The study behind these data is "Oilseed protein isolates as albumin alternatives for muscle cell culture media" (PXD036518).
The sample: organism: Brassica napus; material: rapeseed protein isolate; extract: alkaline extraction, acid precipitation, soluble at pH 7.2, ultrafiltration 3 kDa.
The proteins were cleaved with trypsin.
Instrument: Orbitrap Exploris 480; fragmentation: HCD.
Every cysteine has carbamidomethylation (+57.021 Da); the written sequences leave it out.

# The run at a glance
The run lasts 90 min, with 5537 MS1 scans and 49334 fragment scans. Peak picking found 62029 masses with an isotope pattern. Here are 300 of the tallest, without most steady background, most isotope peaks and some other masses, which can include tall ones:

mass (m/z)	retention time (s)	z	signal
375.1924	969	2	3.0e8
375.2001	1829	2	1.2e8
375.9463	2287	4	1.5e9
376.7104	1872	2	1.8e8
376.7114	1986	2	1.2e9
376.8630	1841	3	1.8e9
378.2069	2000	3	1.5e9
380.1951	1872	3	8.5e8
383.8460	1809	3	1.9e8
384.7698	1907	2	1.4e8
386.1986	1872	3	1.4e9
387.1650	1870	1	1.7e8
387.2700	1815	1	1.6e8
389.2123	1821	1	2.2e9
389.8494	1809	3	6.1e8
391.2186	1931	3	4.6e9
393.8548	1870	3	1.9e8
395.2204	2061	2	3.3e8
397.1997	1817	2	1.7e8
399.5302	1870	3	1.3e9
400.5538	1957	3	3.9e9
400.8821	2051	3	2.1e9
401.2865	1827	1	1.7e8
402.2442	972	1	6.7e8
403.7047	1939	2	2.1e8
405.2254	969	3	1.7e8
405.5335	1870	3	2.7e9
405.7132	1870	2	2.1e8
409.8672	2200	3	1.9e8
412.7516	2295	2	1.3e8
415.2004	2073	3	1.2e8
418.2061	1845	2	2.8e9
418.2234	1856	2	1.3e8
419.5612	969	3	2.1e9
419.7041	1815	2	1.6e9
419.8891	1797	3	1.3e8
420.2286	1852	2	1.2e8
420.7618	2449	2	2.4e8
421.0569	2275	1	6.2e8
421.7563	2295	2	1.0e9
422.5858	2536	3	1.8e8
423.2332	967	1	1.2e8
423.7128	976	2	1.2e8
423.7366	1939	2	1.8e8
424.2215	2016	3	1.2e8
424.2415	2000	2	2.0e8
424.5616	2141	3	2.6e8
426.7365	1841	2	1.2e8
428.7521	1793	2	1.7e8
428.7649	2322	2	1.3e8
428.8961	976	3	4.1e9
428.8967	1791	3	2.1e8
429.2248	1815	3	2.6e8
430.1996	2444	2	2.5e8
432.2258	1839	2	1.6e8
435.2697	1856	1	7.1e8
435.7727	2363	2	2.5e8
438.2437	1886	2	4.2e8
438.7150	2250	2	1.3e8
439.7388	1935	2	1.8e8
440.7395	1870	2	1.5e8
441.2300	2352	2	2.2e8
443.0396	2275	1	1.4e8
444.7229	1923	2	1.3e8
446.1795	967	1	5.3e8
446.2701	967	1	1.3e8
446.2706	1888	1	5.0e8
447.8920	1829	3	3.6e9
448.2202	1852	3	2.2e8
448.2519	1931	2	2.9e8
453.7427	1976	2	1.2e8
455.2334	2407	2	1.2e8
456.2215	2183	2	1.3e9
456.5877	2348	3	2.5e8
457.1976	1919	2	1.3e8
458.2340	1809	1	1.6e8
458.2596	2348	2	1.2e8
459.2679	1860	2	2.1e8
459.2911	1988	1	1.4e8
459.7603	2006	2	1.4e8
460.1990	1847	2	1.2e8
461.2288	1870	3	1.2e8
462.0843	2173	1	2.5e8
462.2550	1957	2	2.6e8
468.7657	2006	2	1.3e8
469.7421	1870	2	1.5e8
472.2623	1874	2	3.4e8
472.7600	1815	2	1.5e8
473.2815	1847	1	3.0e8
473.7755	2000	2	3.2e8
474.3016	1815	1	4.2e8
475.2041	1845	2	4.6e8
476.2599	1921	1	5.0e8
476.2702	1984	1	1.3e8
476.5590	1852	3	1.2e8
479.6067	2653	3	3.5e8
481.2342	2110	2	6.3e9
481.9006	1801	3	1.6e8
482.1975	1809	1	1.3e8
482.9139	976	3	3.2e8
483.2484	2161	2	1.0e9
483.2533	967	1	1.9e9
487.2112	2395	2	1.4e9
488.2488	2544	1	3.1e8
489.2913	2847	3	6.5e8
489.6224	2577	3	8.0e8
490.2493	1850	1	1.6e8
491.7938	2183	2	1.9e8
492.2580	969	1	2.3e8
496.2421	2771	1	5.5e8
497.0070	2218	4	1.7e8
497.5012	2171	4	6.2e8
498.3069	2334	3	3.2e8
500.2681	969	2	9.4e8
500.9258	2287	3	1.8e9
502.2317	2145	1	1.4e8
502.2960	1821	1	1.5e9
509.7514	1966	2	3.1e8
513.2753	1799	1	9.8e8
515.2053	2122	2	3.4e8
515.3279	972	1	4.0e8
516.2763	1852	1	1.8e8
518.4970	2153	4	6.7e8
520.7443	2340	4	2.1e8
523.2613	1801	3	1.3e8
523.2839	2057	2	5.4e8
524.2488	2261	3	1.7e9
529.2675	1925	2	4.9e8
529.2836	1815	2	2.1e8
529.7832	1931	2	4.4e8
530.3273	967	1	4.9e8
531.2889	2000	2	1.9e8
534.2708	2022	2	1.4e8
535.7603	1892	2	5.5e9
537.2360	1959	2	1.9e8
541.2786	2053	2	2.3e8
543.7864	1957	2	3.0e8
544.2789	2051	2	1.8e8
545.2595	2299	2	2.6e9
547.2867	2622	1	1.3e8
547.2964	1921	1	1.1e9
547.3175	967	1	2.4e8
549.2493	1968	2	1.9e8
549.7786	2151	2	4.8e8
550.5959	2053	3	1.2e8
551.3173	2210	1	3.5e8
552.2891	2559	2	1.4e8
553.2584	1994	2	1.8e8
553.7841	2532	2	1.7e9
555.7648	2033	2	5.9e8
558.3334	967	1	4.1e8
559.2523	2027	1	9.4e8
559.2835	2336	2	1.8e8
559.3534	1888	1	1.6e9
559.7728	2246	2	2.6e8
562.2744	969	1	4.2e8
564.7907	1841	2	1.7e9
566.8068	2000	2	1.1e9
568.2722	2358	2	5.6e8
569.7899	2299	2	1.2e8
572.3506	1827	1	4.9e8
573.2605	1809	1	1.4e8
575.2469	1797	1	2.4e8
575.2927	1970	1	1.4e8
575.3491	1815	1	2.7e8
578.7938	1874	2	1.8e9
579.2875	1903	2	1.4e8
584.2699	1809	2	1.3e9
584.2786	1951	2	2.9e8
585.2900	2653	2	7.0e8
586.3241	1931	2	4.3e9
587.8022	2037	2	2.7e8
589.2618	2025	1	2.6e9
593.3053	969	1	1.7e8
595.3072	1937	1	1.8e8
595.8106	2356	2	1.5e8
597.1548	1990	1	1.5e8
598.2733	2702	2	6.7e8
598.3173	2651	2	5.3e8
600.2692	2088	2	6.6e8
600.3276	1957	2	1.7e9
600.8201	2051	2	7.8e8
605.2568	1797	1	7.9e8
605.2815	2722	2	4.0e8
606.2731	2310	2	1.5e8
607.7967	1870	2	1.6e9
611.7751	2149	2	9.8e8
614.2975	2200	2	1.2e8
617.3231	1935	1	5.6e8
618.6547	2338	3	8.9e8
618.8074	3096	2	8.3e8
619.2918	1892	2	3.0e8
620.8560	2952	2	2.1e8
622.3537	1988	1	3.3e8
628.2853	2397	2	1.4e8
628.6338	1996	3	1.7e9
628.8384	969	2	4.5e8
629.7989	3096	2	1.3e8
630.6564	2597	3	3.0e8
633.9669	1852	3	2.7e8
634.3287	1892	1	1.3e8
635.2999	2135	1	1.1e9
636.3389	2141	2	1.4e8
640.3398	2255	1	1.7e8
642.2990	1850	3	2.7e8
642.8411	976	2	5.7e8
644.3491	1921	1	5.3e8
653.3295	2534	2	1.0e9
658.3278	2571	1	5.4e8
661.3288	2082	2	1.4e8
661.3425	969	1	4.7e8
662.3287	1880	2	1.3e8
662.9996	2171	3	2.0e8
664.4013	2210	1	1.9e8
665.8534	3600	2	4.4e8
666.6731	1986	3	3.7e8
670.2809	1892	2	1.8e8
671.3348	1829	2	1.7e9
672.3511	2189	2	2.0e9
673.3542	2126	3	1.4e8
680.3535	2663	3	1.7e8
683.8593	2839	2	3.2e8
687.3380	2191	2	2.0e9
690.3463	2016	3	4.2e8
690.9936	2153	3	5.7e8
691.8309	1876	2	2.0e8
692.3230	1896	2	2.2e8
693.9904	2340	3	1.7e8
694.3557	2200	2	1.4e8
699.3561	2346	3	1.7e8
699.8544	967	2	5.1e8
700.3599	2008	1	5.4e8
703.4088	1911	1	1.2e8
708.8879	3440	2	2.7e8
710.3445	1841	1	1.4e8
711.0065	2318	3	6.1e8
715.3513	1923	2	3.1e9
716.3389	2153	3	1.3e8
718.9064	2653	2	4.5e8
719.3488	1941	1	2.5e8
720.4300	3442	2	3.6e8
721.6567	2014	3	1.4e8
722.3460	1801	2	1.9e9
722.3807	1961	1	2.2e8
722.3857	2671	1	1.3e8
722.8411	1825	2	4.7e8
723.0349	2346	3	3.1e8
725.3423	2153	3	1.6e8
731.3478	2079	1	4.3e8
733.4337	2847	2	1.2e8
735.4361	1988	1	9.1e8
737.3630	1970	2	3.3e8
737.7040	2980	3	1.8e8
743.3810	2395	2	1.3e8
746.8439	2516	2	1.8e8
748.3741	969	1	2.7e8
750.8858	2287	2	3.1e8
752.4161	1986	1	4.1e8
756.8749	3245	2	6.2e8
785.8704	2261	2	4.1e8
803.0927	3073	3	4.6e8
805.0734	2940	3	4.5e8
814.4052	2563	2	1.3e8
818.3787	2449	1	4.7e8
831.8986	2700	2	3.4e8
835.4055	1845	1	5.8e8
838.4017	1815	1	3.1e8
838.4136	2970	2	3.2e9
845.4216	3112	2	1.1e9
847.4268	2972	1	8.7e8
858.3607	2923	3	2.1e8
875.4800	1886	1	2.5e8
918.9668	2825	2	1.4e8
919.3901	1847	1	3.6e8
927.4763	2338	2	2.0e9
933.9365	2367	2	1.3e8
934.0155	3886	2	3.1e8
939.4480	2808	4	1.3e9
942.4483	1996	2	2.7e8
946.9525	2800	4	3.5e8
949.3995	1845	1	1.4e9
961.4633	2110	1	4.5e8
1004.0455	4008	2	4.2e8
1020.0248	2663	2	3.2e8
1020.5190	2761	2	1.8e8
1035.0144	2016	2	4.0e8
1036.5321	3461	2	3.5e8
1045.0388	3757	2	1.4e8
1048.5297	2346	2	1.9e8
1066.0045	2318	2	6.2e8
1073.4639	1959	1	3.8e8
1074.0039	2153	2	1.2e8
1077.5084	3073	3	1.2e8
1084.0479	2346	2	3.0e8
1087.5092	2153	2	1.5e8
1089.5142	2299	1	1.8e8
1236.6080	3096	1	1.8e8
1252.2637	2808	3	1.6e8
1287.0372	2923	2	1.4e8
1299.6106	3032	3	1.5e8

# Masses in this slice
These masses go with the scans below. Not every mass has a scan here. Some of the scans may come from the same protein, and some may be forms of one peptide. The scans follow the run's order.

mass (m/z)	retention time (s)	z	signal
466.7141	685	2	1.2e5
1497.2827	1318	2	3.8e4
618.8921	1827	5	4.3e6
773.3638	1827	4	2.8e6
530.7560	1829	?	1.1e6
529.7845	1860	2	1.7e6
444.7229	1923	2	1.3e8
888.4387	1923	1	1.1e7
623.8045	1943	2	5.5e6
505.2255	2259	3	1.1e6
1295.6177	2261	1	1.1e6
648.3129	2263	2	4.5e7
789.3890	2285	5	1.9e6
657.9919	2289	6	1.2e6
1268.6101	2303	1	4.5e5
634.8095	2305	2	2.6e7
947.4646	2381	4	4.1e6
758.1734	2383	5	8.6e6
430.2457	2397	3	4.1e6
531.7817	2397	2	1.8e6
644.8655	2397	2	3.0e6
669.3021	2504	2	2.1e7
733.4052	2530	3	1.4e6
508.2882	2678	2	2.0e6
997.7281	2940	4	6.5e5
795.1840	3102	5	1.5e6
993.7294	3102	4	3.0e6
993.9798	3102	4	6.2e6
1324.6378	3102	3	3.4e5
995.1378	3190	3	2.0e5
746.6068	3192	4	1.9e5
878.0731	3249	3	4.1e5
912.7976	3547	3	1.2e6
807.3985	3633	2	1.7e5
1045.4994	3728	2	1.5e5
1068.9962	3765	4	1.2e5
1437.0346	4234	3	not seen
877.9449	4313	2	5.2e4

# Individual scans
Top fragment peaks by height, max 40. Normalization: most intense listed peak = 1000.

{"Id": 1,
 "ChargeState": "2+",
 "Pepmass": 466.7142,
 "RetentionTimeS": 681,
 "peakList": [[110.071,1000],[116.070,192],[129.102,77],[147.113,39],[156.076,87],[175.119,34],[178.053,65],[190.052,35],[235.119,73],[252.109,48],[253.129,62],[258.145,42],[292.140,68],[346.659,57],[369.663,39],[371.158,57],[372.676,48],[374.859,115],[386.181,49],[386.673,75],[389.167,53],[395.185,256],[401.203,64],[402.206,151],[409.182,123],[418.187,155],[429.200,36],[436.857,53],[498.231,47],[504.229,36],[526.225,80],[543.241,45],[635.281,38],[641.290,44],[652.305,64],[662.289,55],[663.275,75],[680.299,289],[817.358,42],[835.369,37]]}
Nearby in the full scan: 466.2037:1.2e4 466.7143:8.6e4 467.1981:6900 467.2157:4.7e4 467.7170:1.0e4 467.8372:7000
What each peak is:
imm. H	110.07
b6	680.30
y1	116.07
y7 2+	418.19
b7 2+	409.18
int HHNH	526.23
b6-NH3	663.28
y2-H2O	235.12
b3	292.14
a4	401.20
a6	652.31
y2	253.13
b6-H2O	662.29
int HHN	389.17
int HN	252.11
b5	543.24
y5	641.29
b7	817.36
y7	835.37
y4	504.23
b4	429.20
Sequence: PGHHNHHP
Match probability: 0.99
Protein: a variant or close relative of Dehydrin (HID58_083103, A0ABQ7YCM2)

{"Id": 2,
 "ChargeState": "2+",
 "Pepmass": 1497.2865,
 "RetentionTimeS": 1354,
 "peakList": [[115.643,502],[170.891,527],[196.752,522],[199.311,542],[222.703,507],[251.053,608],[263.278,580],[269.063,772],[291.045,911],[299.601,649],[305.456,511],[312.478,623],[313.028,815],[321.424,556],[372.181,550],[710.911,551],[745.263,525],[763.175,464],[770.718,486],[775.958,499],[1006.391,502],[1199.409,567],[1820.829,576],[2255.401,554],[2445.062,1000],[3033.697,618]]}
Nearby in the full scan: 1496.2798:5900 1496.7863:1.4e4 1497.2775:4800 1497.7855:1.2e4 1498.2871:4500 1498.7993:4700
What each peak is: none
Sequence: unidentified

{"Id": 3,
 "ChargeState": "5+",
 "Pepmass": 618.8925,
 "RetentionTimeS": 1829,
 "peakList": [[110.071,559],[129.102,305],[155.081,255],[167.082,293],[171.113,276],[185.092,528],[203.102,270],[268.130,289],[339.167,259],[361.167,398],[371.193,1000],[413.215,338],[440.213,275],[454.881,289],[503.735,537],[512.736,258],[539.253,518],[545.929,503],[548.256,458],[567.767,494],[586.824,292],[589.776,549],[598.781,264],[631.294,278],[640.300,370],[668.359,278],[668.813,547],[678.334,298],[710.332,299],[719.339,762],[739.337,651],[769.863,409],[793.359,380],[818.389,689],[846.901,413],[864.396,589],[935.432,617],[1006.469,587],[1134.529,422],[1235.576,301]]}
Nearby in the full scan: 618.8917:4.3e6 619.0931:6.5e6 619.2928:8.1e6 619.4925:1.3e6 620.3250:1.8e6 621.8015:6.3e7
What each peak is:
y14 2+	719.34
y16 2+	818.39
b6	739.34
y8	935.43
y7	864.40
y9	1006.47
imm. H	110.07
b11-H2O 2+	589.78
y13 2+	668.81
y9 2+	503.74
int PS	185.09
y10 2+	539.25
y16 3+	545.93
y11 2+	567.77
b10 2+	548.26
y11	1134.53
y17 2+	846.90
y15 2+	769.86
b6-H2O 2+	361.17
y6	793.36
b12-H2O 2+	640.30
y3	413.22
y1-H2O	129.10
y12	1235.58
y14-H2O 2+	710.33
y5	678.33
int PS-H2O	167.08
int TT	203.10
b11 2+	598.78
b9 2+	512.74
int GP	155.08
Sequence: HKDEQTPSTATTTGPTTTTGAAAADQHHEK
Match probability: 0.99
Protein: a variant or close relative of Dehydrin (HID58_083103, A0ABQ7YCM2)

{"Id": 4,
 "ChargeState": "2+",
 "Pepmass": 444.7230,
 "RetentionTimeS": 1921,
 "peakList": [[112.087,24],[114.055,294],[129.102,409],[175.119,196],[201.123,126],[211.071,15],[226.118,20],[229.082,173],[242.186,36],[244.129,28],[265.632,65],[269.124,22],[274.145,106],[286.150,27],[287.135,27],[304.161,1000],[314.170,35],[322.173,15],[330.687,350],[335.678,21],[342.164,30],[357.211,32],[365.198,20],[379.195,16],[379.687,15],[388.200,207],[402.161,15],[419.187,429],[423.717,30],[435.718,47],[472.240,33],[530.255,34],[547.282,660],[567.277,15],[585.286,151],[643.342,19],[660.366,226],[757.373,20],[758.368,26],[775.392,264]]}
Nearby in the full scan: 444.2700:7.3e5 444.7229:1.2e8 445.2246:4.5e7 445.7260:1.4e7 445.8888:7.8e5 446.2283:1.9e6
What each peak is:
y2	304.16
y4	547.28
y3	419.19
y5 2+	330.69
b1	114.06
y6	775.39
y5	660.37
y6 2+	388.20
y1	175.12
b2	229.08
b5	585.29
y4 2+	274.15
y4-NH3 2+	265.63
p-H2O 2+	435.72
int LK	242.19
a3	314.17
y4-NH3	530.26
int DLKD	472.24
int DLK	357.21
b3	342.16
int KD	244.13
y2-H2O	286.15
y2-NH3	287.14
y6-NH3	758.37
imm. R-NH3	112.09
y5-NH3	643.34
y6-H2O 2+	379.20
b2-H2O	211.07
b5-H2O	567.28
y3-NH3	402.16
y5-NH3 2+	322.17
y6-NH3 2+	379.69
Sequence: [Acetyl]-ADLKDER
Match probability: 0.99
Protein: Dehydrin (HID58_083103, A0ABQ7YCM2)

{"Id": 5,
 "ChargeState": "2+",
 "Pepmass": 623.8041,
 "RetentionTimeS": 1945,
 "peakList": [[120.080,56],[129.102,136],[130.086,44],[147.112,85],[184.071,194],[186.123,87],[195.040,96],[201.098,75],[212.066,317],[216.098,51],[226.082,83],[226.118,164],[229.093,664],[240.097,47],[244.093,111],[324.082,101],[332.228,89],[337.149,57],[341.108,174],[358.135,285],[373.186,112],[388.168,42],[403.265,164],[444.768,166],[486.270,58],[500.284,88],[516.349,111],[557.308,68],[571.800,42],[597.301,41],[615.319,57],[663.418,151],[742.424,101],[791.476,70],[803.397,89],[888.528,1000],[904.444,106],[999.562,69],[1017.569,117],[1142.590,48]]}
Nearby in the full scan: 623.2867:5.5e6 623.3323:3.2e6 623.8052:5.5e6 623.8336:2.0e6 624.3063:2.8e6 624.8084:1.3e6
What each peak is:
b2	244.09
y8	904.44
y7	803.40
b2-H2O	226.08
a2	216.10
Sequence: ENVTGSIQENR
Match probability: 0.90
Protein: Dehydrin (HID58_083103, A0ABQ7YCM2)
Probably co-isolated: NNEPQFLAGKK (2+), giving y1 147.11, b2 229.09, y3 332.23, b3 358.14, y4 403.27, y5 516.35, y6 663.42, y7 791.48, y8 888.53, y9 1017.57

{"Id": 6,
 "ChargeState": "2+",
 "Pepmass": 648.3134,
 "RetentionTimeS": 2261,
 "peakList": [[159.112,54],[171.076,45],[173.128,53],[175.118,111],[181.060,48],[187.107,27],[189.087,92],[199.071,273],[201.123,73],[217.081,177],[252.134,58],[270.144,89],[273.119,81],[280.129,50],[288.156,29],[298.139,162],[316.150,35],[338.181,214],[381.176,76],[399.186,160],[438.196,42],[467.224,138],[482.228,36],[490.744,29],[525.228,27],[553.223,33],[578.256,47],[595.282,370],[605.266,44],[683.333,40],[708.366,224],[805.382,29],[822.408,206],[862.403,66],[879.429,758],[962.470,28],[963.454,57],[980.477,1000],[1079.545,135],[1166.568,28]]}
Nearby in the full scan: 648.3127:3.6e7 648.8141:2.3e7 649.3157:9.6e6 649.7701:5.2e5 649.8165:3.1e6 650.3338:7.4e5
What each peak is:
y8	980.48
y7	879.43
y4	595.28
b2-H2O	199.07
y5	708.37
y2	338.18
y6	822.41
b2	217.08
b3-H2O	298.14
b4-H2O	399.19
y3	467.22
y9	1079.55
y1	175.12
a2	189.09
int TGN	273.12
int VT	201.12
y7-NH3	862.40
y8-NH3	963.45
int SV-CO	159.11
int VT-CO	173.13
y4-NH3	578.26
b7-H2O	683.33
y8-NH3 2+	482.23
b3	316.15
y6-NH3	805.38
a3	288.16
y8 2+	490.74
y10	1166.57
y8-H2O	962.47
int SV	187.11
Sequence: ESVTGNIQEYR
Match probability: 0.99
Protein: a variant or close relative of Dehydrin (HID58_083103, A0ABQ7YCM2)

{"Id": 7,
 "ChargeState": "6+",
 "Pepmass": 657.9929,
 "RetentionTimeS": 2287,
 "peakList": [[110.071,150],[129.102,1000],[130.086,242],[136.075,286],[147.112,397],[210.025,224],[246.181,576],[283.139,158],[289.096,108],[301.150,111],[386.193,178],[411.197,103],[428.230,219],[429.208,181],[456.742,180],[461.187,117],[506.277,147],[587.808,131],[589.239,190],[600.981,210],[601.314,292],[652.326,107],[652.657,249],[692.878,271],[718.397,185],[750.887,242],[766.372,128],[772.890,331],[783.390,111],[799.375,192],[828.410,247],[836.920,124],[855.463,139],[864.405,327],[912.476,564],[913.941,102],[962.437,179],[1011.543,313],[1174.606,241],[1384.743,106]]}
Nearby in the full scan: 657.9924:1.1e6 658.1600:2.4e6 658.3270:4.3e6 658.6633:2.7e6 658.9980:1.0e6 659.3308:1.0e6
What each peak is:
imm. H	110.07
b10	783.39
Sequence: TPAGVAAGTGAAATTAAGVTTGETTTEQQHHESLGEHLRR
Match probability: 0.60
Not ruled out: something else (confidence 0.40)
Protein: Dehydrin (HID58_083103, A0ABQ7YCM2), if the peptide is right
Probably co-isolated: GDKQCPLYVGHETLEVK (3+), giving y1 147.11, y2 246.18, b3 301.15, b4 429.21, b5 589.24, y6 718.40, b7 799.38, y8 912.48, b8 962.44, y9 1011.54, y10 1174.61, y12 1384.74

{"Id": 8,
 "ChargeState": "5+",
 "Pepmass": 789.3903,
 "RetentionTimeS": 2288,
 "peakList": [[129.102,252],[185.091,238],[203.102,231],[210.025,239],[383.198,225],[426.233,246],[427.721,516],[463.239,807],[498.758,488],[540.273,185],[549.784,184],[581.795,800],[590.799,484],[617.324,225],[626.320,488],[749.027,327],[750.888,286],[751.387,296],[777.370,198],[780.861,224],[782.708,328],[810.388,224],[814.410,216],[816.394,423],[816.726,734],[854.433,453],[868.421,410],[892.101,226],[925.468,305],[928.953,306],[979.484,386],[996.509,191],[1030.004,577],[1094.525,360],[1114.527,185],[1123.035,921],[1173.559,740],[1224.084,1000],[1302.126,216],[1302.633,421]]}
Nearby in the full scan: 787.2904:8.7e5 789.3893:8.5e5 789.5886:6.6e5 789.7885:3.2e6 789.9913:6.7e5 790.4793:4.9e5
What each peak is:
y21 2+	1224.08
y19 2+	1123.04
y20 2+	1173.56
y21 3+ isotope	816.73
y17 2+	1030.00
b11	854.43
y21 3+	816.39
y23 2+ isotope	1302.63
y23 3+	868.42
y16 2+	979.48
y18 2+	1094.53
y20 3+	782.71
y19 3+	749.03
y15 2+	928.95
b12	925.47
b5	426.23
int TT-H2O	185.09
int TT	203.10
y24 3+	892.10
y10 2+	617.32
y23 2+	1302.13
b13	996.51
y19-NH3 2+	1114.53
Sequence: TPAGVAAGTGAAATTAAGVTTGETTTEQQHHESLGEHLRR
Match probability: 0.85
Not ruled out: something else (confidence 0.15)
Protein: Dehydrin (HID58_083103, A0ABQ7YCM2)

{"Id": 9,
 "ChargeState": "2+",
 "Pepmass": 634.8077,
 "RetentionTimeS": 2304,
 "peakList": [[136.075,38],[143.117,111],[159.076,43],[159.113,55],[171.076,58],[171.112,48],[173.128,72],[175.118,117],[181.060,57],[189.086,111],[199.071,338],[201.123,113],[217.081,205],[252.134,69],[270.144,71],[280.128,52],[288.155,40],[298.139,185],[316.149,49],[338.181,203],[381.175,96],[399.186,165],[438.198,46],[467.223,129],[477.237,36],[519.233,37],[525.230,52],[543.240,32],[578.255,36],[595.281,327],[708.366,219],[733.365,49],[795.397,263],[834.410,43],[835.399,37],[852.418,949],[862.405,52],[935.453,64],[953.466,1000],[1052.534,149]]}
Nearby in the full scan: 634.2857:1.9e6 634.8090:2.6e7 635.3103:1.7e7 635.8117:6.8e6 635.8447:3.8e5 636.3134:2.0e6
What each peak is:
y8	953.47
y7	852.42
b2-H2O	199.07
y4	595.28
y6	795.40
y5	708.37
b2	217.08
y2	338.18
b3-H2O	298.14
b4-H2O	399.19
y9	1052.53
y3	467.22
y1	175.12
int VT	201.12
a2	189.09
int VT-CO	173.13
y8-H2O	935.45
b3	316.15
y7-H2O	834.41
int TG	159.08
a3	288.16
imm. Y	136.08
y7-NH3	835.40
y8 2+	477.24
y4-NH3	578.26
b6-H2O	543.24
Sequence: ESVTGSIQEYR
Match probability: 0.99
Protein: a variant or close relative of Dehydrin (HID58_083103, A0ABQ7YCM2)

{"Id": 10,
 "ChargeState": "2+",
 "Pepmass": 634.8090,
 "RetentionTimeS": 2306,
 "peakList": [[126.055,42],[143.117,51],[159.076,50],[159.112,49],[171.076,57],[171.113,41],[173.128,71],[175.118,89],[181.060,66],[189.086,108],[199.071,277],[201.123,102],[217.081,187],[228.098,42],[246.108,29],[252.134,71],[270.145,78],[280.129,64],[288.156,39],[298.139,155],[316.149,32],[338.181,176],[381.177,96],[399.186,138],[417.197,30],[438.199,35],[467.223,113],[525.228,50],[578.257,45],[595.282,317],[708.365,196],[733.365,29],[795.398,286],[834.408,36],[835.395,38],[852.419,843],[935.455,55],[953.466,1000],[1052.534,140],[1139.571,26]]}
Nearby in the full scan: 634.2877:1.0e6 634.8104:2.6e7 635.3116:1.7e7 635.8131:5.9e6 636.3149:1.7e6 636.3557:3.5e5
Same precursor as scan 9 and at about the same time. The peaks in common include scan 9's y2, y3, y4, y5, y6, y7, y8 and y9.
What each peak is:
y8	953.47
y7	852.42
y4	595.28
y6	795.40
b2-H2O	199.07
y5	708.37
b2	217.08
y2	338.18
b3-H2O	298.14
y9	1052.53
b4-H2O	399.19
y3	467.22
a2	189.09
int VT	201.12
y1	175.12
int VT-CO	173.13
y8-H2O	935.46
int TG	159.08
y4-NH3	578.26
int TGS-H2O	228.10
a3	288.16
y7-NH3	835.40
y7-H2O	834.41
b3	316.15
b4	417.20
int TGS	246.11
y10	1139.57
Sequence: ESVTGSIQEYR
Match probability: 0.99
Protein: a variant or close relative of Dehydrin (HID58_083103, A0ABQ7YCM2)

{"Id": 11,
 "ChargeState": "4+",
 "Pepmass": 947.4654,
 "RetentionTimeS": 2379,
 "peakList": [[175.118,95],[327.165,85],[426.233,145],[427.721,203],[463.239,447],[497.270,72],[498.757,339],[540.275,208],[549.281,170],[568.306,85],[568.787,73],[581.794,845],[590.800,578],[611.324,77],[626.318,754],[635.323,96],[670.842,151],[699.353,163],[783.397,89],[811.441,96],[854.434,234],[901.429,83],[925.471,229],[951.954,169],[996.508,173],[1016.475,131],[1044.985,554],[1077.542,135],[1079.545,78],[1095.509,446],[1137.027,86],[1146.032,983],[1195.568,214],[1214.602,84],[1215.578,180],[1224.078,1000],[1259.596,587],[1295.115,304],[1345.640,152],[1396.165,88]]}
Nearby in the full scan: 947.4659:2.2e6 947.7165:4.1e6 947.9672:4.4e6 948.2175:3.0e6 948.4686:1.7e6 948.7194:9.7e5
What each peak is:
y22 2+	1224.08
y20 2+	1146.03
y23 2+	1259.60
y18 2+	1044.99
y19 2+	1095.51
y24 2+	1295.12
b11	854.43
b12	925.47
y21 2+	1195.57
b13	996.51
y16 2+	951.95
y25 2+	1345.64
b5	426.23
y9	1077.54
y17 2+	1016.48
y7	811.44
y1	175.12
b10	783.40
y26 2+	1396.17
y20-H2O 2+	1137.03
b4	327.17
b7	568.31
y10	1214.60
y15 2+	901.43
b14-H2O	1079.55
y5	611.32
b6	497.27
Sequence: PTAGVAAGTGAAATTAAGVTTGETTTEQQHHESLGEHLR
Match probability: 0.55
Not ruled out: TPAGVAAGTGAAATTAAGVTTGETTTEQQHHESLGEHLR (confidence 0.20); something else (confidence 0.25)
The order of two neighbouring residues is in doubt.

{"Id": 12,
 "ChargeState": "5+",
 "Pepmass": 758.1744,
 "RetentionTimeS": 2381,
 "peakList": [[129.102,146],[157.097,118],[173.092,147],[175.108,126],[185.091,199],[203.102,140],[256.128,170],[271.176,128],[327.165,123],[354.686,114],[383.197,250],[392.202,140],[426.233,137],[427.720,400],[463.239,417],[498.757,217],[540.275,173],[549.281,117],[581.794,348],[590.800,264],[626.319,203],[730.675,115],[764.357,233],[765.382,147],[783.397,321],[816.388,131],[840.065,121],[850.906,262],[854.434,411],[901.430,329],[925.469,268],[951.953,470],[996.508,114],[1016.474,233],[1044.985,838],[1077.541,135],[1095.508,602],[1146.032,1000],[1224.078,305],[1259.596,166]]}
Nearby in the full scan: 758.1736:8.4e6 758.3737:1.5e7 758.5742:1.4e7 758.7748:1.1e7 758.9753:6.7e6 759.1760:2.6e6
What each peak is:
y20 2+	1146.03
y18 2+	1044.99
y19 2+	1095.51
y16 2+	951.95
b11	854.43
y15 2+	901.43
b10	783.40
y22 2+	1224.08
b12	925.47
y14 2+	850.91
y20 3+	764.36
y17 2+	1016.47
int TT-H2O	185.09
y23 2+	1259.60
int TA	173.09
b10-H2O	765.38
int GV-CO	129.10
int TT	203.10
b5	426.23
y9	1077.54
y22 3+	816.39
y2-NH3	271.18
int TT-CO	175.11
b4	327.17
y23 3+	840.07
int GV	157.10
y19 3+	730.68
b13	996.51
Sequence: PTAGVAAGTGAAATTAAGVTTGETTTEQQHHESLGEHLR
Match probability: 0.50
Not ruled out: TPAGVAAGTGAAATTAAGVTTGETTTEQQHHESLGEHLR (confidence 0.25); something else (confidence 0.25)
The order of two neighbouring residues is in doubt.

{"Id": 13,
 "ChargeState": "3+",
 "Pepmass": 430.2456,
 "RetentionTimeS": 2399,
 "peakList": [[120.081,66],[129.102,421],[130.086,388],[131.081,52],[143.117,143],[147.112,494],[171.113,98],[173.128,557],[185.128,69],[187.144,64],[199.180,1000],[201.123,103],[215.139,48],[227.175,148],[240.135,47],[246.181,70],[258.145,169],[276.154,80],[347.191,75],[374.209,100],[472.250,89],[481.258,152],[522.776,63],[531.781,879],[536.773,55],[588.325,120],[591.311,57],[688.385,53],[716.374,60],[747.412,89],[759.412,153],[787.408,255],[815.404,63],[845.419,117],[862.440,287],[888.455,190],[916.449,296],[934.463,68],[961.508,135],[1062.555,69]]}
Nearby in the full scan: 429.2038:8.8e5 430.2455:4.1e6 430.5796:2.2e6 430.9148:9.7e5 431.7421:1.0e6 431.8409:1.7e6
What each peak is:
a2	199.18
y9 2+	531.78
int TV-CO	173.13
y1	147.11
y1-H2O	129.10
y1-NH3	130.09
y7	862.44
y2-H2O	258.15
y8 2+	481.26
b2	227.18
y8	961.51
y10 2+	588.33
y7-NH3	845.42
int TV	201.12
y6 2+	374.21
y8-H2O 2+	472.25
y6	747.41
y2	276.15
y3	347.19
y9	1062.56
imm. F	120.08
int IT-CO	187.14
y9-H2O 2+	522.78
y5	591.31
int IT	215.14
Sequence: LITVDRPFAEK
Match probability: 0.99
Protein: Nucleoside diphosphate kinase (BnaC03g70690D, A0A078F7Y5)

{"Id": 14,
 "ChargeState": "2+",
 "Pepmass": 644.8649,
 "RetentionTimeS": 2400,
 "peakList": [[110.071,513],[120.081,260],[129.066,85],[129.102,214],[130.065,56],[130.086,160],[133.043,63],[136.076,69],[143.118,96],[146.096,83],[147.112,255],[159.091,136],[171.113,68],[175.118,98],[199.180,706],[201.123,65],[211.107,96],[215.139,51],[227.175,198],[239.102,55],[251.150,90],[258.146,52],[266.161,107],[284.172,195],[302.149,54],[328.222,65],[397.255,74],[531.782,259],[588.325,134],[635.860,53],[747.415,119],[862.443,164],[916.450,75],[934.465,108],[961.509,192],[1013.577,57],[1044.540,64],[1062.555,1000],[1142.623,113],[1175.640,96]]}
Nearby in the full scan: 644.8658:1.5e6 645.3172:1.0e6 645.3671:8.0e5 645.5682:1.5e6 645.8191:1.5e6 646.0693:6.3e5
The same neutral mass as scan 13, at another charge and at about the same time. The peaks in common include scan 13's b2, y1, y6, y7, y8, y9, y9 2+ and y10 2+.
What each peak is:
y9	1062.56
a2	199.18
imm. F	120.08
y9 2+	531.78
y1	147.11
y1-H2O	129.10
b2	227.18
y8	961.51
y7	862.44
y1-NH3	130.09
y10 2+	588.33
y6	747.42
b10	1142.62
y10	1175.64
b3	328.22
int TV	201.12
y9-H2O	1044.54
b9	1013.58
p-H2O 2+	635.86
y2-H2O	258.15
int IT	215.14
Sequence: LITVDRPFAEK
Match probability: 0.99
Protein: Nucleoside diphosphate kinase (BnaC03g70690D, A0A078F7Y5)

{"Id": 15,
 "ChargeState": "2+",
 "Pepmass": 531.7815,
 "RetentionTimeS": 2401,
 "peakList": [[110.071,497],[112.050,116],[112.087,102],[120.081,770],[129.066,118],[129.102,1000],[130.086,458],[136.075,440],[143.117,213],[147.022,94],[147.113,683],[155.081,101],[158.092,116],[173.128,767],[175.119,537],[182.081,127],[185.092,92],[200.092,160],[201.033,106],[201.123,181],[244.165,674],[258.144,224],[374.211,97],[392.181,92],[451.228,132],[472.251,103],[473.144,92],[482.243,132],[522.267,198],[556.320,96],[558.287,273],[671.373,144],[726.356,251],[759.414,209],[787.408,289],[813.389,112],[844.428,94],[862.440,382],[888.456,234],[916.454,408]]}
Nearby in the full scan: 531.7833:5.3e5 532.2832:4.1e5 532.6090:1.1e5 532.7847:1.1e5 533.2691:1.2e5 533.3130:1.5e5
Compared with scan 13, the neutral mass is about 226.17 Da lighter. The two peak together, so the shorter may have broken off the longer in the ion source. The peaks in common include scan 13's y1, y6 2+ and y7.
What each peak is:
y1-H2O	129.10
imm. F	120.08
a2	173.13
y1	147.11
y1-NH3	130.09
b8	916.45
y7	862.44
b7	787.41
a8	888.46
y2-H2O	258.14
a7	759.41
b2	201.12
b4	472.25
imm. R-NH3	112.09
y6 2+	374.21
y7-H2O	844.43
Sequence: TVDRPFAEK
Match probability: 0.99
Protein: Nucleoside diphosphate kinase (BnaC03g70690D, A0A078F7Y5)

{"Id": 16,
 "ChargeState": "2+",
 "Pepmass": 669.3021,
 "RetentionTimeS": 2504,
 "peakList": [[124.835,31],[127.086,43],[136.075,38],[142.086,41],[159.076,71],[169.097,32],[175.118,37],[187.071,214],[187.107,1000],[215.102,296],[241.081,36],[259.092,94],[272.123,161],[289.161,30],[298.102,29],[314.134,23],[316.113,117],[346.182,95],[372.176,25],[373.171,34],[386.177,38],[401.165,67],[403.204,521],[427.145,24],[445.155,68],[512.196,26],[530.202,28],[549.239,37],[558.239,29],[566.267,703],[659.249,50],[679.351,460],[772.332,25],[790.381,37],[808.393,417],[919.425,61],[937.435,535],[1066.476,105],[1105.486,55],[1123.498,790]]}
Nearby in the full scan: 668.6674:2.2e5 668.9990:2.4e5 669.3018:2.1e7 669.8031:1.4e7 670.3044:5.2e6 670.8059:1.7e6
What each peak is:
a2	187.11
y11	1123.50
y6	566.27
y9	937.44
y5	403.20
y7	679.35
y8	808.39
b2	215.10
int GE	187.07
b3	272.12
int GEE	316.11
y10	1066.48
y4	346.18
int EE	259.09
int GE-CO	159.08
int GEEE	445.16
b4	401.17
y9-H2O	919.43
y11-H2O	1105.49
b6	659.25
y5-NH3	386.18
imm. Y	136.08
y1	175.12
y8-H2O	790.38
y6-NH3	549.24
int EE-H2O	241.08
a4	373.17
y3	289.16
int GEE-H2O	298.10
b5	530.20
b5-H2O	512.20
int EEL	372.18
b7	772.33
Sequence: DVGEEELYGGGGR
Match probability: 0.75
Not ruled out: something else (confidence 0.25)

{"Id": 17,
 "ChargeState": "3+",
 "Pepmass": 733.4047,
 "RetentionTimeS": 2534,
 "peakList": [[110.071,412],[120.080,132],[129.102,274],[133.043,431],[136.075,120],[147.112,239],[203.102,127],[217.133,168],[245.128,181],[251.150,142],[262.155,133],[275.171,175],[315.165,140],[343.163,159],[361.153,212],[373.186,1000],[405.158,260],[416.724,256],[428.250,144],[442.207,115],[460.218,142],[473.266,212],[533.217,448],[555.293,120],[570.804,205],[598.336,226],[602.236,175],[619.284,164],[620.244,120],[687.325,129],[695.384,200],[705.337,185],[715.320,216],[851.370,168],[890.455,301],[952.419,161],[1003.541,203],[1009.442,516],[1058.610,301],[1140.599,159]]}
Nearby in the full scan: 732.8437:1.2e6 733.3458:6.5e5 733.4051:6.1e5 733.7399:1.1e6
What each peak is:
imm. H	110.07
y9	890.46
b9	1058.61
y1-H2O	129.10
b7 2+	416.72
y1	147.11
b10 2+	598.34
b8 2+	473.27
y11 2+	570.80
y10	1003.54
b6	695.38
y3	275.17
int QVD	343.16
y11	1140.60
b2-NH3 2+	120.08
Sequence: VRPQVDHLIHLSQATIDGAK
Match probability: 0.90
Protein: Nucleoplasmin-like domain-containing protein (HID58_038745, A0ABQ8BQC8)

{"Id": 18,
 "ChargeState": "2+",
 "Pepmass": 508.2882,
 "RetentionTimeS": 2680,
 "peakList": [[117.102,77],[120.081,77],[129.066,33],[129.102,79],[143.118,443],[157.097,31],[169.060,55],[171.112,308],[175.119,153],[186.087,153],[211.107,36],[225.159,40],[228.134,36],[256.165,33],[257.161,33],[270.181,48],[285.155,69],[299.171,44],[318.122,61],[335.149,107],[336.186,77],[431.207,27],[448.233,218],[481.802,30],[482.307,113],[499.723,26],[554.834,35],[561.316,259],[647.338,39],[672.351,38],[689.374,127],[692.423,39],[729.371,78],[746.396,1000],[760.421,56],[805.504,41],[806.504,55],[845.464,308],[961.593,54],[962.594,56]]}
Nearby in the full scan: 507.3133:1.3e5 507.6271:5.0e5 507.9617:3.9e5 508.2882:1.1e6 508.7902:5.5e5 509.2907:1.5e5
What each peak is:
y6	746.40
a2	143.12
y7	845.46
b2	171.11
y4	561.32
y3	448.23
y1	175.12
int GQ	186.09
y5	689.37
y2	335.15
int VG-CO	129.10
y6-NH3	729.37
int VGQ	285.16
y2-NH3	318.12
b3	270.18
int GQI	299.17
y5-NH3	672.35
int VG	157.10
y3-NH3	431.21
Sequence: GLVGQIICR
Match probability: 0.99
Protein: a variant or close relative of Nucleoside diphosphate kinase (BnaC03g70690D, A0A078F7Y5)

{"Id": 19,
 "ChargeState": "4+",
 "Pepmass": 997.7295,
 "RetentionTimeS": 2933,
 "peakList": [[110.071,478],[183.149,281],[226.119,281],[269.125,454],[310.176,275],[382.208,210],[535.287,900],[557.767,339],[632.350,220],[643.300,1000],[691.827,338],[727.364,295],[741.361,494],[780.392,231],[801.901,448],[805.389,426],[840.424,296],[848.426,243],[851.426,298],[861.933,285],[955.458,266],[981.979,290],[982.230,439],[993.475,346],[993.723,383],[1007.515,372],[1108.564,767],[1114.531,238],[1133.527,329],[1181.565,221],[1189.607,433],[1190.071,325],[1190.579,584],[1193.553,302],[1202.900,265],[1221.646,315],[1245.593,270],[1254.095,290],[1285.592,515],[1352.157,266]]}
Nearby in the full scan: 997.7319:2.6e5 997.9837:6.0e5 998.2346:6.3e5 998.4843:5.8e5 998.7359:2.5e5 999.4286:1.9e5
What each peak is:
b12 2+	643.30
y4	535.29
y11	1108.56
y22 2+ isotope	1190.58
b12	1285.59
b14 2+	741.36
imm. H	110.07
b3	269.13
y15 2+	801.90
b15 2+	805.39
p-NH3 4+ isotope	993.72
y10	1007.52
p-NH3 4+	993.48
b10 2+	557.77
b13 2+	691.83
y21 2+	1133.53
y22 2+	1190.07
y12	1221.65
b22 2+	1193.55
y8	851.43
y23 2+	1254.10
b16 2+	861.93
int PQ	226.12
y2	310.18
y23-NH3 2+	1245.59
y25 2+	1352.16
y33 3+	1202.90
b8	848.43
b10	1114.53
y7	780.39
y22-NH3 2+	1181.57
b6	632.35
b4	382.21
Sequence: GNPIHLTDEHGNPVQLTDEFGNPM[Oxidation]HITGVASSAPQYK
Match probability: 0.98
Protein: Dehydrin (HID58_083103, A0ABQ7YCM2)

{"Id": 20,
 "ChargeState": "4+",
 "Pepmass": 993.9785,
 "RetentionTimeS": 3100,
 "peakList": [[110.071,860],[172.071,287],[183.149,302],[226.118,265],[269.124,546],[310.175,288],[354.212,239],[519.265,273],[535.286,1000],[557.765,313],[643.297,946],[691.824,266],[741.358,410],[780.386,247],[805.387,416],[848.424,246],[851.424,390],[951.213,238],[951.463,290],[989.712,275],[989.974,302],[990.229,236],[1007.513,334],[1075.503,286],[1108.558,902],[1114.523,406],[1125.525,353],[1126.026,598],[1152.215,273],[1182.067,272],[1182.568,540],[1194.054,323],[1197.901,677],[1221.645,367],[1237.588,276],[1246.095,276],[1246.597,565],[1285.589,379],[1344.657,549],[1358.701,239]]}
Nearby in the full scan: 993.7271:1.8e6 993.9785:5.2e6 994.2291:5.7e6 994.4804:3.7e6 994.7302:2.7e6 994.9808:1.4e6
What each peak is:
y4	535.29
b12 2+	643.30
y11	1108.56
imm. H	110.07
y21 2+ isotope	1126.03
y23 2+ isotope	1246.60
b3	269.12
y22 2+ isotope	1182.57
b15 2+	805.39
b14 2+	741.36
b10	1114.52
y8	851.42
b12	1285.59
y12	1221.65
y21 2+	1125.53
y10	1007.51
b10 2+	557.77
y2	310.18
b2	172.07
y23-NH3 2+	1237.59
y23 2+	1246.10
b5	519.27
y22 2+	1182.07
b13 2+	691.82
int PQ	226.12
y7	780.39
b8	848.42
y13	1358.70
Sequence: GNPIHLTDEHGNPVQLTDEFGNPMHITGVASSAPQYK with an M+1 precursor
Match probability: 0.75
Not ruled out: GNPIHLTDEHGNPVQLTDEFGN[Deamidated]PMHITGVASSAPQYK (confidence 0.15)
Deamidation and a 13C precursor both add about 1 Da.
Protein: Dehydrin (HID58_083103, A0ABQ7YCM2)

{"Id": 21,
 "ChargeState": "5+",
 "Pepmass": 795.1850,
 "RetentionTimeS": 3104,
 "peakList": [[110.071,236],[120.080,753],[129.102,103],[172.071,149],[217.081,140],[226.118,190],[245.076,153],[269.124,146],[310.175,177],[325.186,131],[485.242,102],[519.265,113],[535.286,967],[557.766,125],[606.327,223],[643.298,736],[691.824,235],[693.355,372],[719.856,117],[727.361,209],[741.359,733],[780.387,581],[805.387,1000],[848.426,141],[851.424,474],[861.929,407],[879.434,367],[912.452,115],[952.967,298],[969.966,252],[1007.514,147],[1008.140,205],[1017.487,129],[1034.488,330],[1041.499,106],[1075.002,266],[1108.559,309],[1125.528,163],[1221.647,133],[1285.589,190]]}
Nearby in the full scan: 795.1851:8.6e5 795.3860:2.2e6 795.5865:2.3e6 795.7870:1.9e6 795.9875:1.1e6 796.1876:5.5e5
Against scan 19, this peptide measures about 16.00 Da lighter. Shared peaks include that scan's b16 2+, y2, y4, y7, y8, y10, y11 and y12. Shifted by that mass, divided by the ion's charge: that scan's y21 2+ to 1125.53.
What each peak is:
b15 2+	805.39
y4	535.29
imm. F	120.08
b12 2+	643.30
b14 2+	741.36
y7	780.39
y8	851.42
b16 2+	861.93
y6	693.36
y17 2+	879.43
b19 2+	1034.49
y11	1108.56
y18 2+	952.97
y20 2+	1075.00
b18 2+	969.97
imm. H	110.07
b13 2+	691.82
y5	606.33
b28 3+	1008.14
b12	1285.59
int PQ	226.12
y2	310.18
y21 2+	1125.53
int DE	245.08
b2	172.07
y10	1007.51
b3	269.12
b8	848.43
int TD	217.08
y12	1221.65
int NPI	325.19
y19 2+	1017.49
b10 2+	557.77
b17 2+	912.45
b5	519.27
y1-H2O	129.10
Sequence: GNPIHLTDEHGNPVQLTDEFGNPMHITGVASSAPQYK
Match probability: 0.99
Protein: Dehydrin (HID58_083103, A0ABQ7YCM2)

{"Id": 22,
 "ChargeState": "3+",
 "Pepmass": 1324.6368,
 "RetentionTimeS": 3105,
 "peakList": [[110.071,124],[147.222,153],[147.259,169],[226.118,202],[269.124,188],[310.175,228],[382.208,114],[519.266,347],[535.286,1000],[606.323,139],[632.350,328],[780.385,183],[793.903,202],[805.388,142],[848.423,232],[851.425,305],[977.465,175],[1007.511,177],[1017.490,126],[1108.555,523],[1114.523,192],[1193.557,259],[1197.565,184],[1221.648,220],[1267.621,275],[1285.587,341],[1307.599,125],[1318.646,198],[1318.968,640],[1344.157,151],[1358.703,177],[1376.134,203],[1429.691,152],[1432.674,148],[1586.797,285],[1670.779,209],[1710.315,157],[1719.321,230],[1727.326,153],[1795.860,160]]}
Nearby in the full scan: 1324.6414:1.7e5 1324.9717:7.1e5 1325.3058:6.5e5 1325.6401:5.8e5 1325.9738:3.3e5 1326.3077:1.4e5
Same neutral mass as scan 21, at another charge and at about the same time. Recurring here: that scan's y4, y5, y7, y8, y10, y11, y12 and y19 2+.
What each peak is:
y4	535.29
p-NH3 3+	1318.97
y11	1108.56
b5	519.27
b12	1285.59
b6	632.35
y8	851.43
y15	1586.80
y35 3+	1267.62
b22 2+	1193.56
b8	848.42
b33 2+	1719.32
y2	310.18
y12	1221.65
y31 2+	1670.78
b25 2+	1376.13
int PQ	226.12
y15 2+	793.90
b10	1114.52
b3	269.12
y7	780.39
y13	1358.70
y10	1007.51
b9	977.47
y33 2+	1795.86
b33-H2O 2+	1710.32
y32 2+	1727.33
y27 2+	1429.69
y25 2+	1344.16
b26 2+	1432.67
b15 2+	805.39
y5	606.32
y19 2+	1017.49
b24 2+	1307.60
imm. H	110.07
b4	382.21
Sequence: GNPIHLTDEHGNPVQLTDEFGNPMHITGVASSAPQYK
Match probability: 0.99
Protein: Dehydrin (HID58_083103, A0ABQ7YCM2)

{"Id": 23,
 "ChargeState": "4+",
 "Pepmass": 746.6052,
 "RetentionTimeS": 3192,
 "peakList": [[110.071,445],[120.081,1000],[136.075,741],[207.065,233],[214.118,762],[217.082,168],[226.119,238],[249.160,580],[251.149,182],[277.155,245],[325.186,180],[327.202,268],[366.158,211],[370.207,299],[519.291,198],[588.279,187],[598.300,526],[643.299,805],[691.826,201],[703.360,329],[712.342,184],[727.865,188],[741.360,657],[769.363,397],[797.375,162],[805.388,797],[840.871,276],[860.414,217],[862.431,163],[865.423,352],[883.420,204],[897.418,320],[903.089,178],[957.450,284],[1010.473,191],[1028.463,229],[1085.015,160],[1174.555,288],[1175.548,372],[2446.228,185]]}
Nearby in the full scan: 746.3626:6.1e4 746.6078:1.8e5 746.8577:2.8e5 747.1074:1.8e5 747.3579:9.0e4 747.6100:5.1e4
Against scan 22, this peptide measures about 988.50 Da lighter. The peaks in common include scan 22's b15 2+. Moved by the same mass: scan 22's y13 to 370.21 (y3 here), y15 to 598.30 (y5 here).
What each peak is:
imm. F	120.08
b12 2+	643.30
b15 2+	805.39
b14 2+	741.36
y5	598.30
imm. H	110.07
y7	769.36
y3	370.21
int PMH	366.16
b13 2+	691.83
y6	712.34
int IH	251.15
int NPI	325.19
int TD	217.08
Sequence: GNPIHLTDEHGNPVQLTDEFGNPMHIT
Match probability: 0.90
Protein: Dehydrin (HID58_083103, A0ABQ7YCM2)

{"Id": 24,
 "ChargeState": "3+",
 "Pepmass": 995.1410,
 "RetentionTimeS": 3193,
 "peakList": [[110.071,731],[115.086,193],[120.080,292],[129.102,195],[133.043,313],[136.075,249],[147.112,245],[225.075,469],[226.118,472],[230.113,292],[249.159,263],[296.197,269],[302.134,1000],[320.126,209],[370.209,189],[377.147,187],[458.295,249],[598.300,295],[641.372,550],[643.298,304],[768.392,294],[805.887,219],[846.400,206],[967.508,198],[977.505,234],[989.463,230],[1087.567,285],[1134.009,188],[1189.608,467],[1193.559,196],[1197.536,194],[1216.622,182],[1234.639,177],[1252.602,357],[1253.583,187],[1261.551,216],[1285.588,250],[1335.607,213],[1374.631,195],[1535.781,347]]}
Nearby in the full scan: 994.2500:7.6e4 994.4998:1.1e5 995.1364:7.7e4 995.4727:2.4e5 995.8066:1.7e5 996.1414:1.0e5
Same neutral mass as scan 23, at another charge and at about the same time. Recurring here: that scan's b12 2+, y3 and y5.
What each peak is:
imm. H	110.07
b12 2+	643.30
y5	598.30
imm. F	120.08
b12	1285.59
p-NH3 3+	989.46
y11	1261.55
b22 2+	1193.56
y12	1374.63
y3	370.21
Sequence: GNPIHLTDEHGNPVQLTDEFGNPMHIT
Match probability: 0.60
Not ruled out: something else (confidence 0.40)
Protein: Dehydrin (HID58_083103, A0ABQ7YCM2), if the peptide is right

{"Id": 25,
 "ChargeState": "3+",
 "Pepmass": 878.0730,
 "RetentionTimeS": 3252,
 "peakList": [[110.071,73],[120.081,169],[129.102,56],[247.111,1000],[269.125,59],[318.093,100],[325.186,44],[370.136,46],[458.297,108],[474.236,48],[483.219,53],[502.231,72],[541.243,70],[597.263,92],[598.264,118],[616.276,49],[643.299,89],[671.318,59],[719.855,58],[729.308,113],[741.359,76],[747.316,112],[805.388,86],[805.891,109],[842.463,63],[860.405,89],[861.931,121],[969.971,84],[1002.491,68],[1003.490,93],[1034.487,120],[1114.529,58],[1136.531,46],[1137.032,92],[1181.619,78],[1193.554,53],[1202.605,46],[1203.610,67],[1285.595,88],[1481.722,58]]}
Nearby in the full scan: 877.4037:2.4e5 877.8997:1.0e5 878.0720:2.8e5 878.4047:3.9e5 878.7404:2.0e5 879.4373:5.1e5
Compared with scan 23, this peptide measures about 351.19 Da lighter. The peaks in common include that scan's b12 2+, b14 2+ and b15 2+. Moved by the same mass: scan 23's y5 to 247.11 (y2 here).
What each peak is:
y2	247.11
imm. F	120.08
b16 2+	861.93
b19 2+	1034.49
b15 2+ isotope	805.89
b21 2+ isotope	1137.03
b12 2+	643.30
b12	1285.60
b15 2+	805.39
b18 2+	969.97
b14 2+	741.36
imm. H	110.07
b3	269.13
b10	1114.53
b14	1481.72
b22 2+	1193.55
b21 2+	1136.53
int NPI	325.19
Sequence: GNPIHLTDEHGNPVQLTDEFGNPM
Match probability: 0.90
Protein: Dehydrin (HID58_083103, A0ABQ7YCM2)

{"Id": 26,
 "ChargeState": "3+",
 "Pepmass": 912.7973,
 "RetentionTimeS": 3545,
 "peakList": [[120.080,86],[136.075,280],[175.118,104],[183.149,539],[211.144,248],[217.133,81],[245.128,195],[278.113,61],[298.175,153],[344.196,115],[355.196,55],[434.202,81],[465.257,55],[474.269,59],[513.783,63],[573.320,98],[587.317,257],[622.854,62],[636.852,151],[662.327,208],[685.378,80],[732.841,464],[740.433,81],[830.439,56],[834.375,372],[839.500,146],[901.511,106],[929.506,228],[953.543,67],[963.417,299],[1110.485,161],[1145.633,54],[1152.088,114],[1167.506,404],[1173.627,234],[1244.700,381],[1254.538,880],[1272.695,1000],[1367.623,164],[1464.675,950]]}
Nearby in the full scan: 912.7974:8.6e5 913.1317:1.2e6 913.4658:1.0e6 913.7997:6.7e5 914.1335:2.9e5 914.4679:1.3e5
What each peak is: none
Sequence: unknown

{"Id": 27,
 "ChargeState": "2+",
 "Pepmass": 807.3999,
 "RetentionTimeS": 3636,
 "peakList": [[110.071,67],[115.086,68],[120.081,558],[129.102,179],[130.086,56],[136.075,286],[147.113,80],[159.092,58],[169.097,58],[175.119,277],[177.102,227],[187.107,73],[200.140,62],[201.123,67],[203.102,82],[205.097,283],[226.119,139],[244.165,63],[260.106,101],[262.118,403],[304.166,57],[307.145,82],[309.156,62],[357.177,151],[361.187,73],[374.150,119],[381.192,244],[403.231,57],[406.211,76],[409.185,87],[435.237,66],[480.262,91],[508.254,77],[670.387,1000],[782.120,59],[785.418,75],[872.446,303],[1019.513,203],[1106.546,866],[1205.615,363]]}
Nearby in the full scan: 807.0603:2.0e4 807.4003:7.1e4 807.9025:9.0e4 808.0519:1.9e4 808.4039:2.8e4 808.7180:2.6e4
What each peak is:
y6	670.39
y10	1106.55
imm. F	120.08
b3	262.12
y11	1205.62
y8	872.45
b2	205.10
y1	175.12
a4	381.19
a2	177.10
y9	1019.51
a5	480.26
b4	409.19
b5	508.25
y7	785.42
int VS	187.11
int PA	169.10
y3	403.23
int GFV	304.17
Sequence: GFGFVSFSDPAVIDR
Match probability: 0.99
Protein: a variant or close relative of RRM domain-containing protein (HID58_009726, A0ABQ8DTE5)

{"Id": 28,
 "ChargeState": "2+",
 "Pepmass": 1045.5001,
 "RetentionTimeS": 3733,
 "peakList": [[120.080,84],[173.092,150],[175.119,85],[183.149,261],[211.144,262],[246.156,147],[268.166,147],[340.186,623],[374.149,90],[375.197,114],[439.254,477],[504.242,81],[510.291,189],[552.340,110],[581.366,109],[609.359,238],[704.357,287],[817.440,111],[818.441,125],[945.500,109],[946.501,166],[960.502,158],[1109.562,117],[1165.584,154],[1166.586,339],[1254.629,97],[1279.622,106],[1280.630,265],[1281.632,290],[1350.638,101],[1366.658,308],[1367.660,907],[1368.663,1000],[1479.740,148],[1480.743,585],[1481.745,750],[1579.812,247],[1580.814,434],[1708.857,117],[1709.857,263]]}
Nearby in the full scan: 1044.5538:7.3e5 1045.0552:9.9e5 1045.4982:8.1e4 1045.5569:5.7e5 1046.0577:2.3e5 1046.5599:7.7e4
What each peak is: none
Sequence: unknown
A peptide near this m/z would explain some peaks: GLPLEVISNGYQISLEEAR (2+), giving y1 175.12, y2 246.16, b3 268.17, y3 375.20, y4 504.24, b5 510.29, b6 609.36, y6 704.36, y7 817.44, y8 945.50, y10 1165.58, y11 1279.62, y12 1366.66, y13 1479.74

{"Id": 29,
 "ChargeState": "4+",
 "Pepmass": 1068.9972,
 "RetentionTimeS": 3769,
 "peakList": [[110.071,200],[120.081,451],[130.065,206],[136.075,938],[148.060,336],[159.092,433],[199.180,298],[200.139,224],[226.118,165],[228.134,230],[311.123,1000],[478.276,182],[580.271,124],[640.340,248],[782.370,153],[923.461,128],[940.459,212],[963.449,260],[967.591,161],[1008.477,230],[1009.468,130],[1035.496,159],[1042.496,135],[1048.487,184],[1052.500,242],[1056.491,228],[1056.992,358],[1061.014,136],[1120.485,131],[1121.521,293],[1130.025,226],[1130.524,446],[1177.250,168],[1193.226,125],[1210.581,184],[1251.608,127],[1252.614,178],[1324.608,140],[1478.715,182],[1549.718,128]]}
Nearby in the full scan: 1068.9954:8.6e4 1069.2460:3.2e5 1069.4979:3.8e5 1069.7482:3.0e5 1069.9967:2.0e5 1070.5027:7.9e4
What each peak is:
y2	311.12
imm. Y	136.08
imm. F	120.08
b20 2+ isotope	1130.52
imm. W	159.09
b19 2+ isotope	1056.99
y1	148.06
y9	1121.52
b18 2+	963.45
b10	1052.50
b2	228.13
b19 2+	1056.49
b20 2+	1130.03
a2	200.14
imm. H	110.07
b12	1210.58
b4	478.28
b15-H2O 2+	782.37
b13	1324.61
y12	1549.72
b9	923.46
int PDGPVN	580.27
Sequence: NIIHGSDSVESANKECALWFPDGPVNWQSSLHSWIYE
Match probability: 0.90
Protein: Nucleoside diphosphate kinase (BnaC03g70690D, A0A078F7Y5)

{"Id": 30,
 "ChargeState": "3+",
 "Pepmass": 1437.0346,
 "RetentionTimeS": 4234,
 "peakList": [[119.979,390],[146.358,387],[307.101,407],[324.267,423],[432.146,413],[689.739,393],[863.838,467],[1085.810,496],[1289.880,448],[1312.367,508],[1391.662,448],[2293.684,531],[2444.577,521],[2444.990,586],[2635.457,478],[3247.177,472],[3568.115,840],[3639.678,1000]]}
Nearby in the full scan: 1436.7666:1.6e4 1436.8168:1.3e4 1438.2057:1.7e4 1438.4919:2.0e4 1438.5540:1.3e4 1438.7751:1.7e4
What each peak is: none
Sequence: no reliable match

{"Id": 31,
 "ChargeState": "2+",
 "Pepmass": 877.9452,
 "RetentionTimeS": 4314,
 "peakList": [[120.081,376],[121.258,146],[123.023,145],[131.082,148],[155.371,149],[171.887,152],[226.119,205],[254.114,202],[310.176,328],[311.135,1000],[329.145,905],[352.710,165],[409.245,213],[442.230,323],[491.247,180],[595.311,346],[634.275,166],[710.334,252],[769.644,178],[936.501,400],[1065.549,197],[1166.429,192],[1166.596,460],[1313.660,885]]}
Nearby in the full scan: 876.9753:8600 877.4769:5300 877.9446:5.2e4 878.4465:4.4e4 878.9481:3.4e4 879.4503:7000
What each peak is:
b4-H2O	311.14
b4	329.15
y11	1313.66
y10	1166.60
y8	936.50
imm. F	120.08
y5	595.31
y2	310.18
b5	442.23
y6	710.33
y3	409.25
b3-H2O	254.11
y9	1065.55
int IFTE	491.25
Sequence: [Acetyl]-AGTGIFTEILDGEVYK
Match probability: 0.99
Protein: NADP-dependent glyceraldehyde-3-phosphate dehydrogenase (HID58_062176, A0ABQ8A0P7)

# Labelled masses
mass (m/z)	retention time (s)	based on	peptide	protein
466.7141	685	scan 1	PGHHNHHP	a variant or close relative of Dehydrin (A0ABQ7YCM2)
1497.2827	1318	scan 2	unknown	-
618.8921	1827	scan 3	HKDEQTPSTATTTGPTTTTGAAAADQHHEK	a variant or close relative of Dehydrin (A0ABQ7YCM2)
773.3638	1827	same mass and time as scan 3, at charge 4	HKDEQTPSTATTTGPTTTTGAAAADQHHEK	a variant or close relative of Dehydrin (A0ABQ7YCM2)
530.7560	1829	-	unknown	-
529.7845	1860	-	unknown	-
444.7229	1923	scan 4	[Acetyl]-ADLKDER	Dehydrin (A0ABQ7YCM2)
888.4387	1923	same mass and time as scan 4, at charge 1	[Acetyl]-ADLKDER	Dehydrin (A0ABQ7YCM2)
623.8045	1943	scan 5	ENVTGSIQENR	Dehydrin (A0ABQ7YCM2)
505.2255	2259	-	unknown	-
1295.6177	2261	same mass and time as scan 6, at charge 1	ESVTGNIQEYR	a variant or close relative of Dehydrin (A0ABQ7YCM2)
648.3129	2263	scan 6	ESVTGNIQEYR	a variant or close relative of Dehydrin (A0ABQ7YCM2)
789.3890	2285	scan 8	TPAGVAAGTGAAATTAAGVTTGETTTEQQHHESLGEHLRR	Dehydrin (A0ABQ7YCM2)
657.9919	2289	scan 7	TPAGVAAGTGAAATTAAGVTTGETTTEQQHHESLGEHLRR (uncertain)	Dehydrin (A0ABQ7YCM2), if the peptide is right
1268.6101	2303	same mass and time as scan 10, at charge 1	ESVTGSIQEYR	a variant or close relative of Dehydrin (A0ABQ7YCM2)
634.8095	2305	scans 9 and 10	ESVTGSIQEYR	a variant or close relative of Dehydrin (A0ABQ7YCM2)
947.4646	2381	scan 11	PTAGVAAGTGAAATTAAGVTTGETTTEQQHHESLGEHLR (uncertain)	-
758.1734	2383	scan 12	PTAGVAAGTGAAATTAAGVTTGETTTEQQHHESLGEHLR (only a guess)	-
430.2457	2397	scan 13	LITVDRPFAEK	Nucleoside diphosphate kinase (A0A078F7Y5)
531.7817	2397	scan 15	TVDRPFAEK	Nucleoside diphosphate kinase (A0A078F7Y5)
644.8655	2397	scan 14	LITVDRPFAEK	Nucleoside diphosphate kinase (A0A078F7Y5)
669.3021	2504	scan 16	DVGEEELYGGGGR (uncertain)	-
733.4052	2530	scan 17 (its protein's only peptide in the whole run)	VRPQVDHLIHLSQATIDGAK	Nucleoplasmin-like domain-containing protein (A0ABQ8BQC8) (rests on one peptide)
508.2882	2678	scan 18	GLVGQIICR	a variant or close relative of Nucleoside diphosphate kinase (A0A078F7Y5)
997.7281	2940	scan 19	GNPIHLTDEHGNPVQLTDEFGNPM[Oxidation]HITGVASSAPQYK	Dehydrin (A0ABQ7YCM2)
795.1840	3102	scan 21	GNPIHLTDEHGNPVQLTDEFGNPMHITGVASSAPQYK	Dehydrin (A0ABQ7YCM2)
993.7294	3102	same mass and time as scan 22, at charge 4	GNPIHLTDEHGNPVQLTDEFGNPMHITGVASSAPQYK	Dehydrin (A0ABQ7YCM2)
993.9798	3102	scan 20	GNPIHLTDEHGNPVQLTDEFGNPMHITGVASSAPQYK with an M+1 precursor (uncertain)	Dehydrin (A0ABQ7YCM2)
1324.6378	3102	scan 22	GNPIHLTDEHGNPVQLTDEFGNPMHITGVASSAPQYK	Dehydrin (A0ABQ7YCM2)
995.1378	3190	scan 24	GNPIHLTDEHGNPVQLTDEFGNPMHIT (uncertain)	Dehydrin (A0ABQ7YCM2), if the peptide is right
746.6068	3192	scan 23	GNPIHLTDEHGNPVQLTDEFGNPMHIT	Dehydrin (A0ABQ7YCM2)
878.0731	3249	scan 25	GNPIHLTDEHGNPVQLTDEFGNPM	Dehydrin (A0ABQ7YCM2)
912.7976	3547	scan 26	unknown	-
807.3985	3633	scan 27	GFGFVSFSDPAVIDR	a variant or close relative of RRM domain-containing protein (A0ABQ8DTE5)
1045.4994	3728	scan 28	unknown	-
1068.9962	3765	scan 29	NIIHGSDSVESANKECALWFPDGPVNWQSSLHSWIYE	Nucleoside diphosphate kinase (A0A078F7Y5)
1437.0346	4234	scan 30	unknown	-
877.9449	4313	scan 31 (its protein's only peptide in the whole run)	[Acetyl]-AGTGIFTEILDGEVYK	NADP-dependent glyceraldehyde-3-phosphate dehydrogenase (A0ABQ8A0P7) (rests on one peptide)

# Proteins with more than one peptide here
- Scans 1, 3, 4, 5, 6, 8, 9, 10, 19, 20, 21, 22, 23 and 25: 10 peptides of Dehydrin (HID58_083103, A0ABQ7YCM2) or of its close relatives. Scans 7 and 24 may belong here too.
- Scans 13, 14, 15, 18 and 29: 4 peptides of Nucleoside diphosphate kinase (BnaC03g70690D, A0A078F7Y5) or of its close relatives.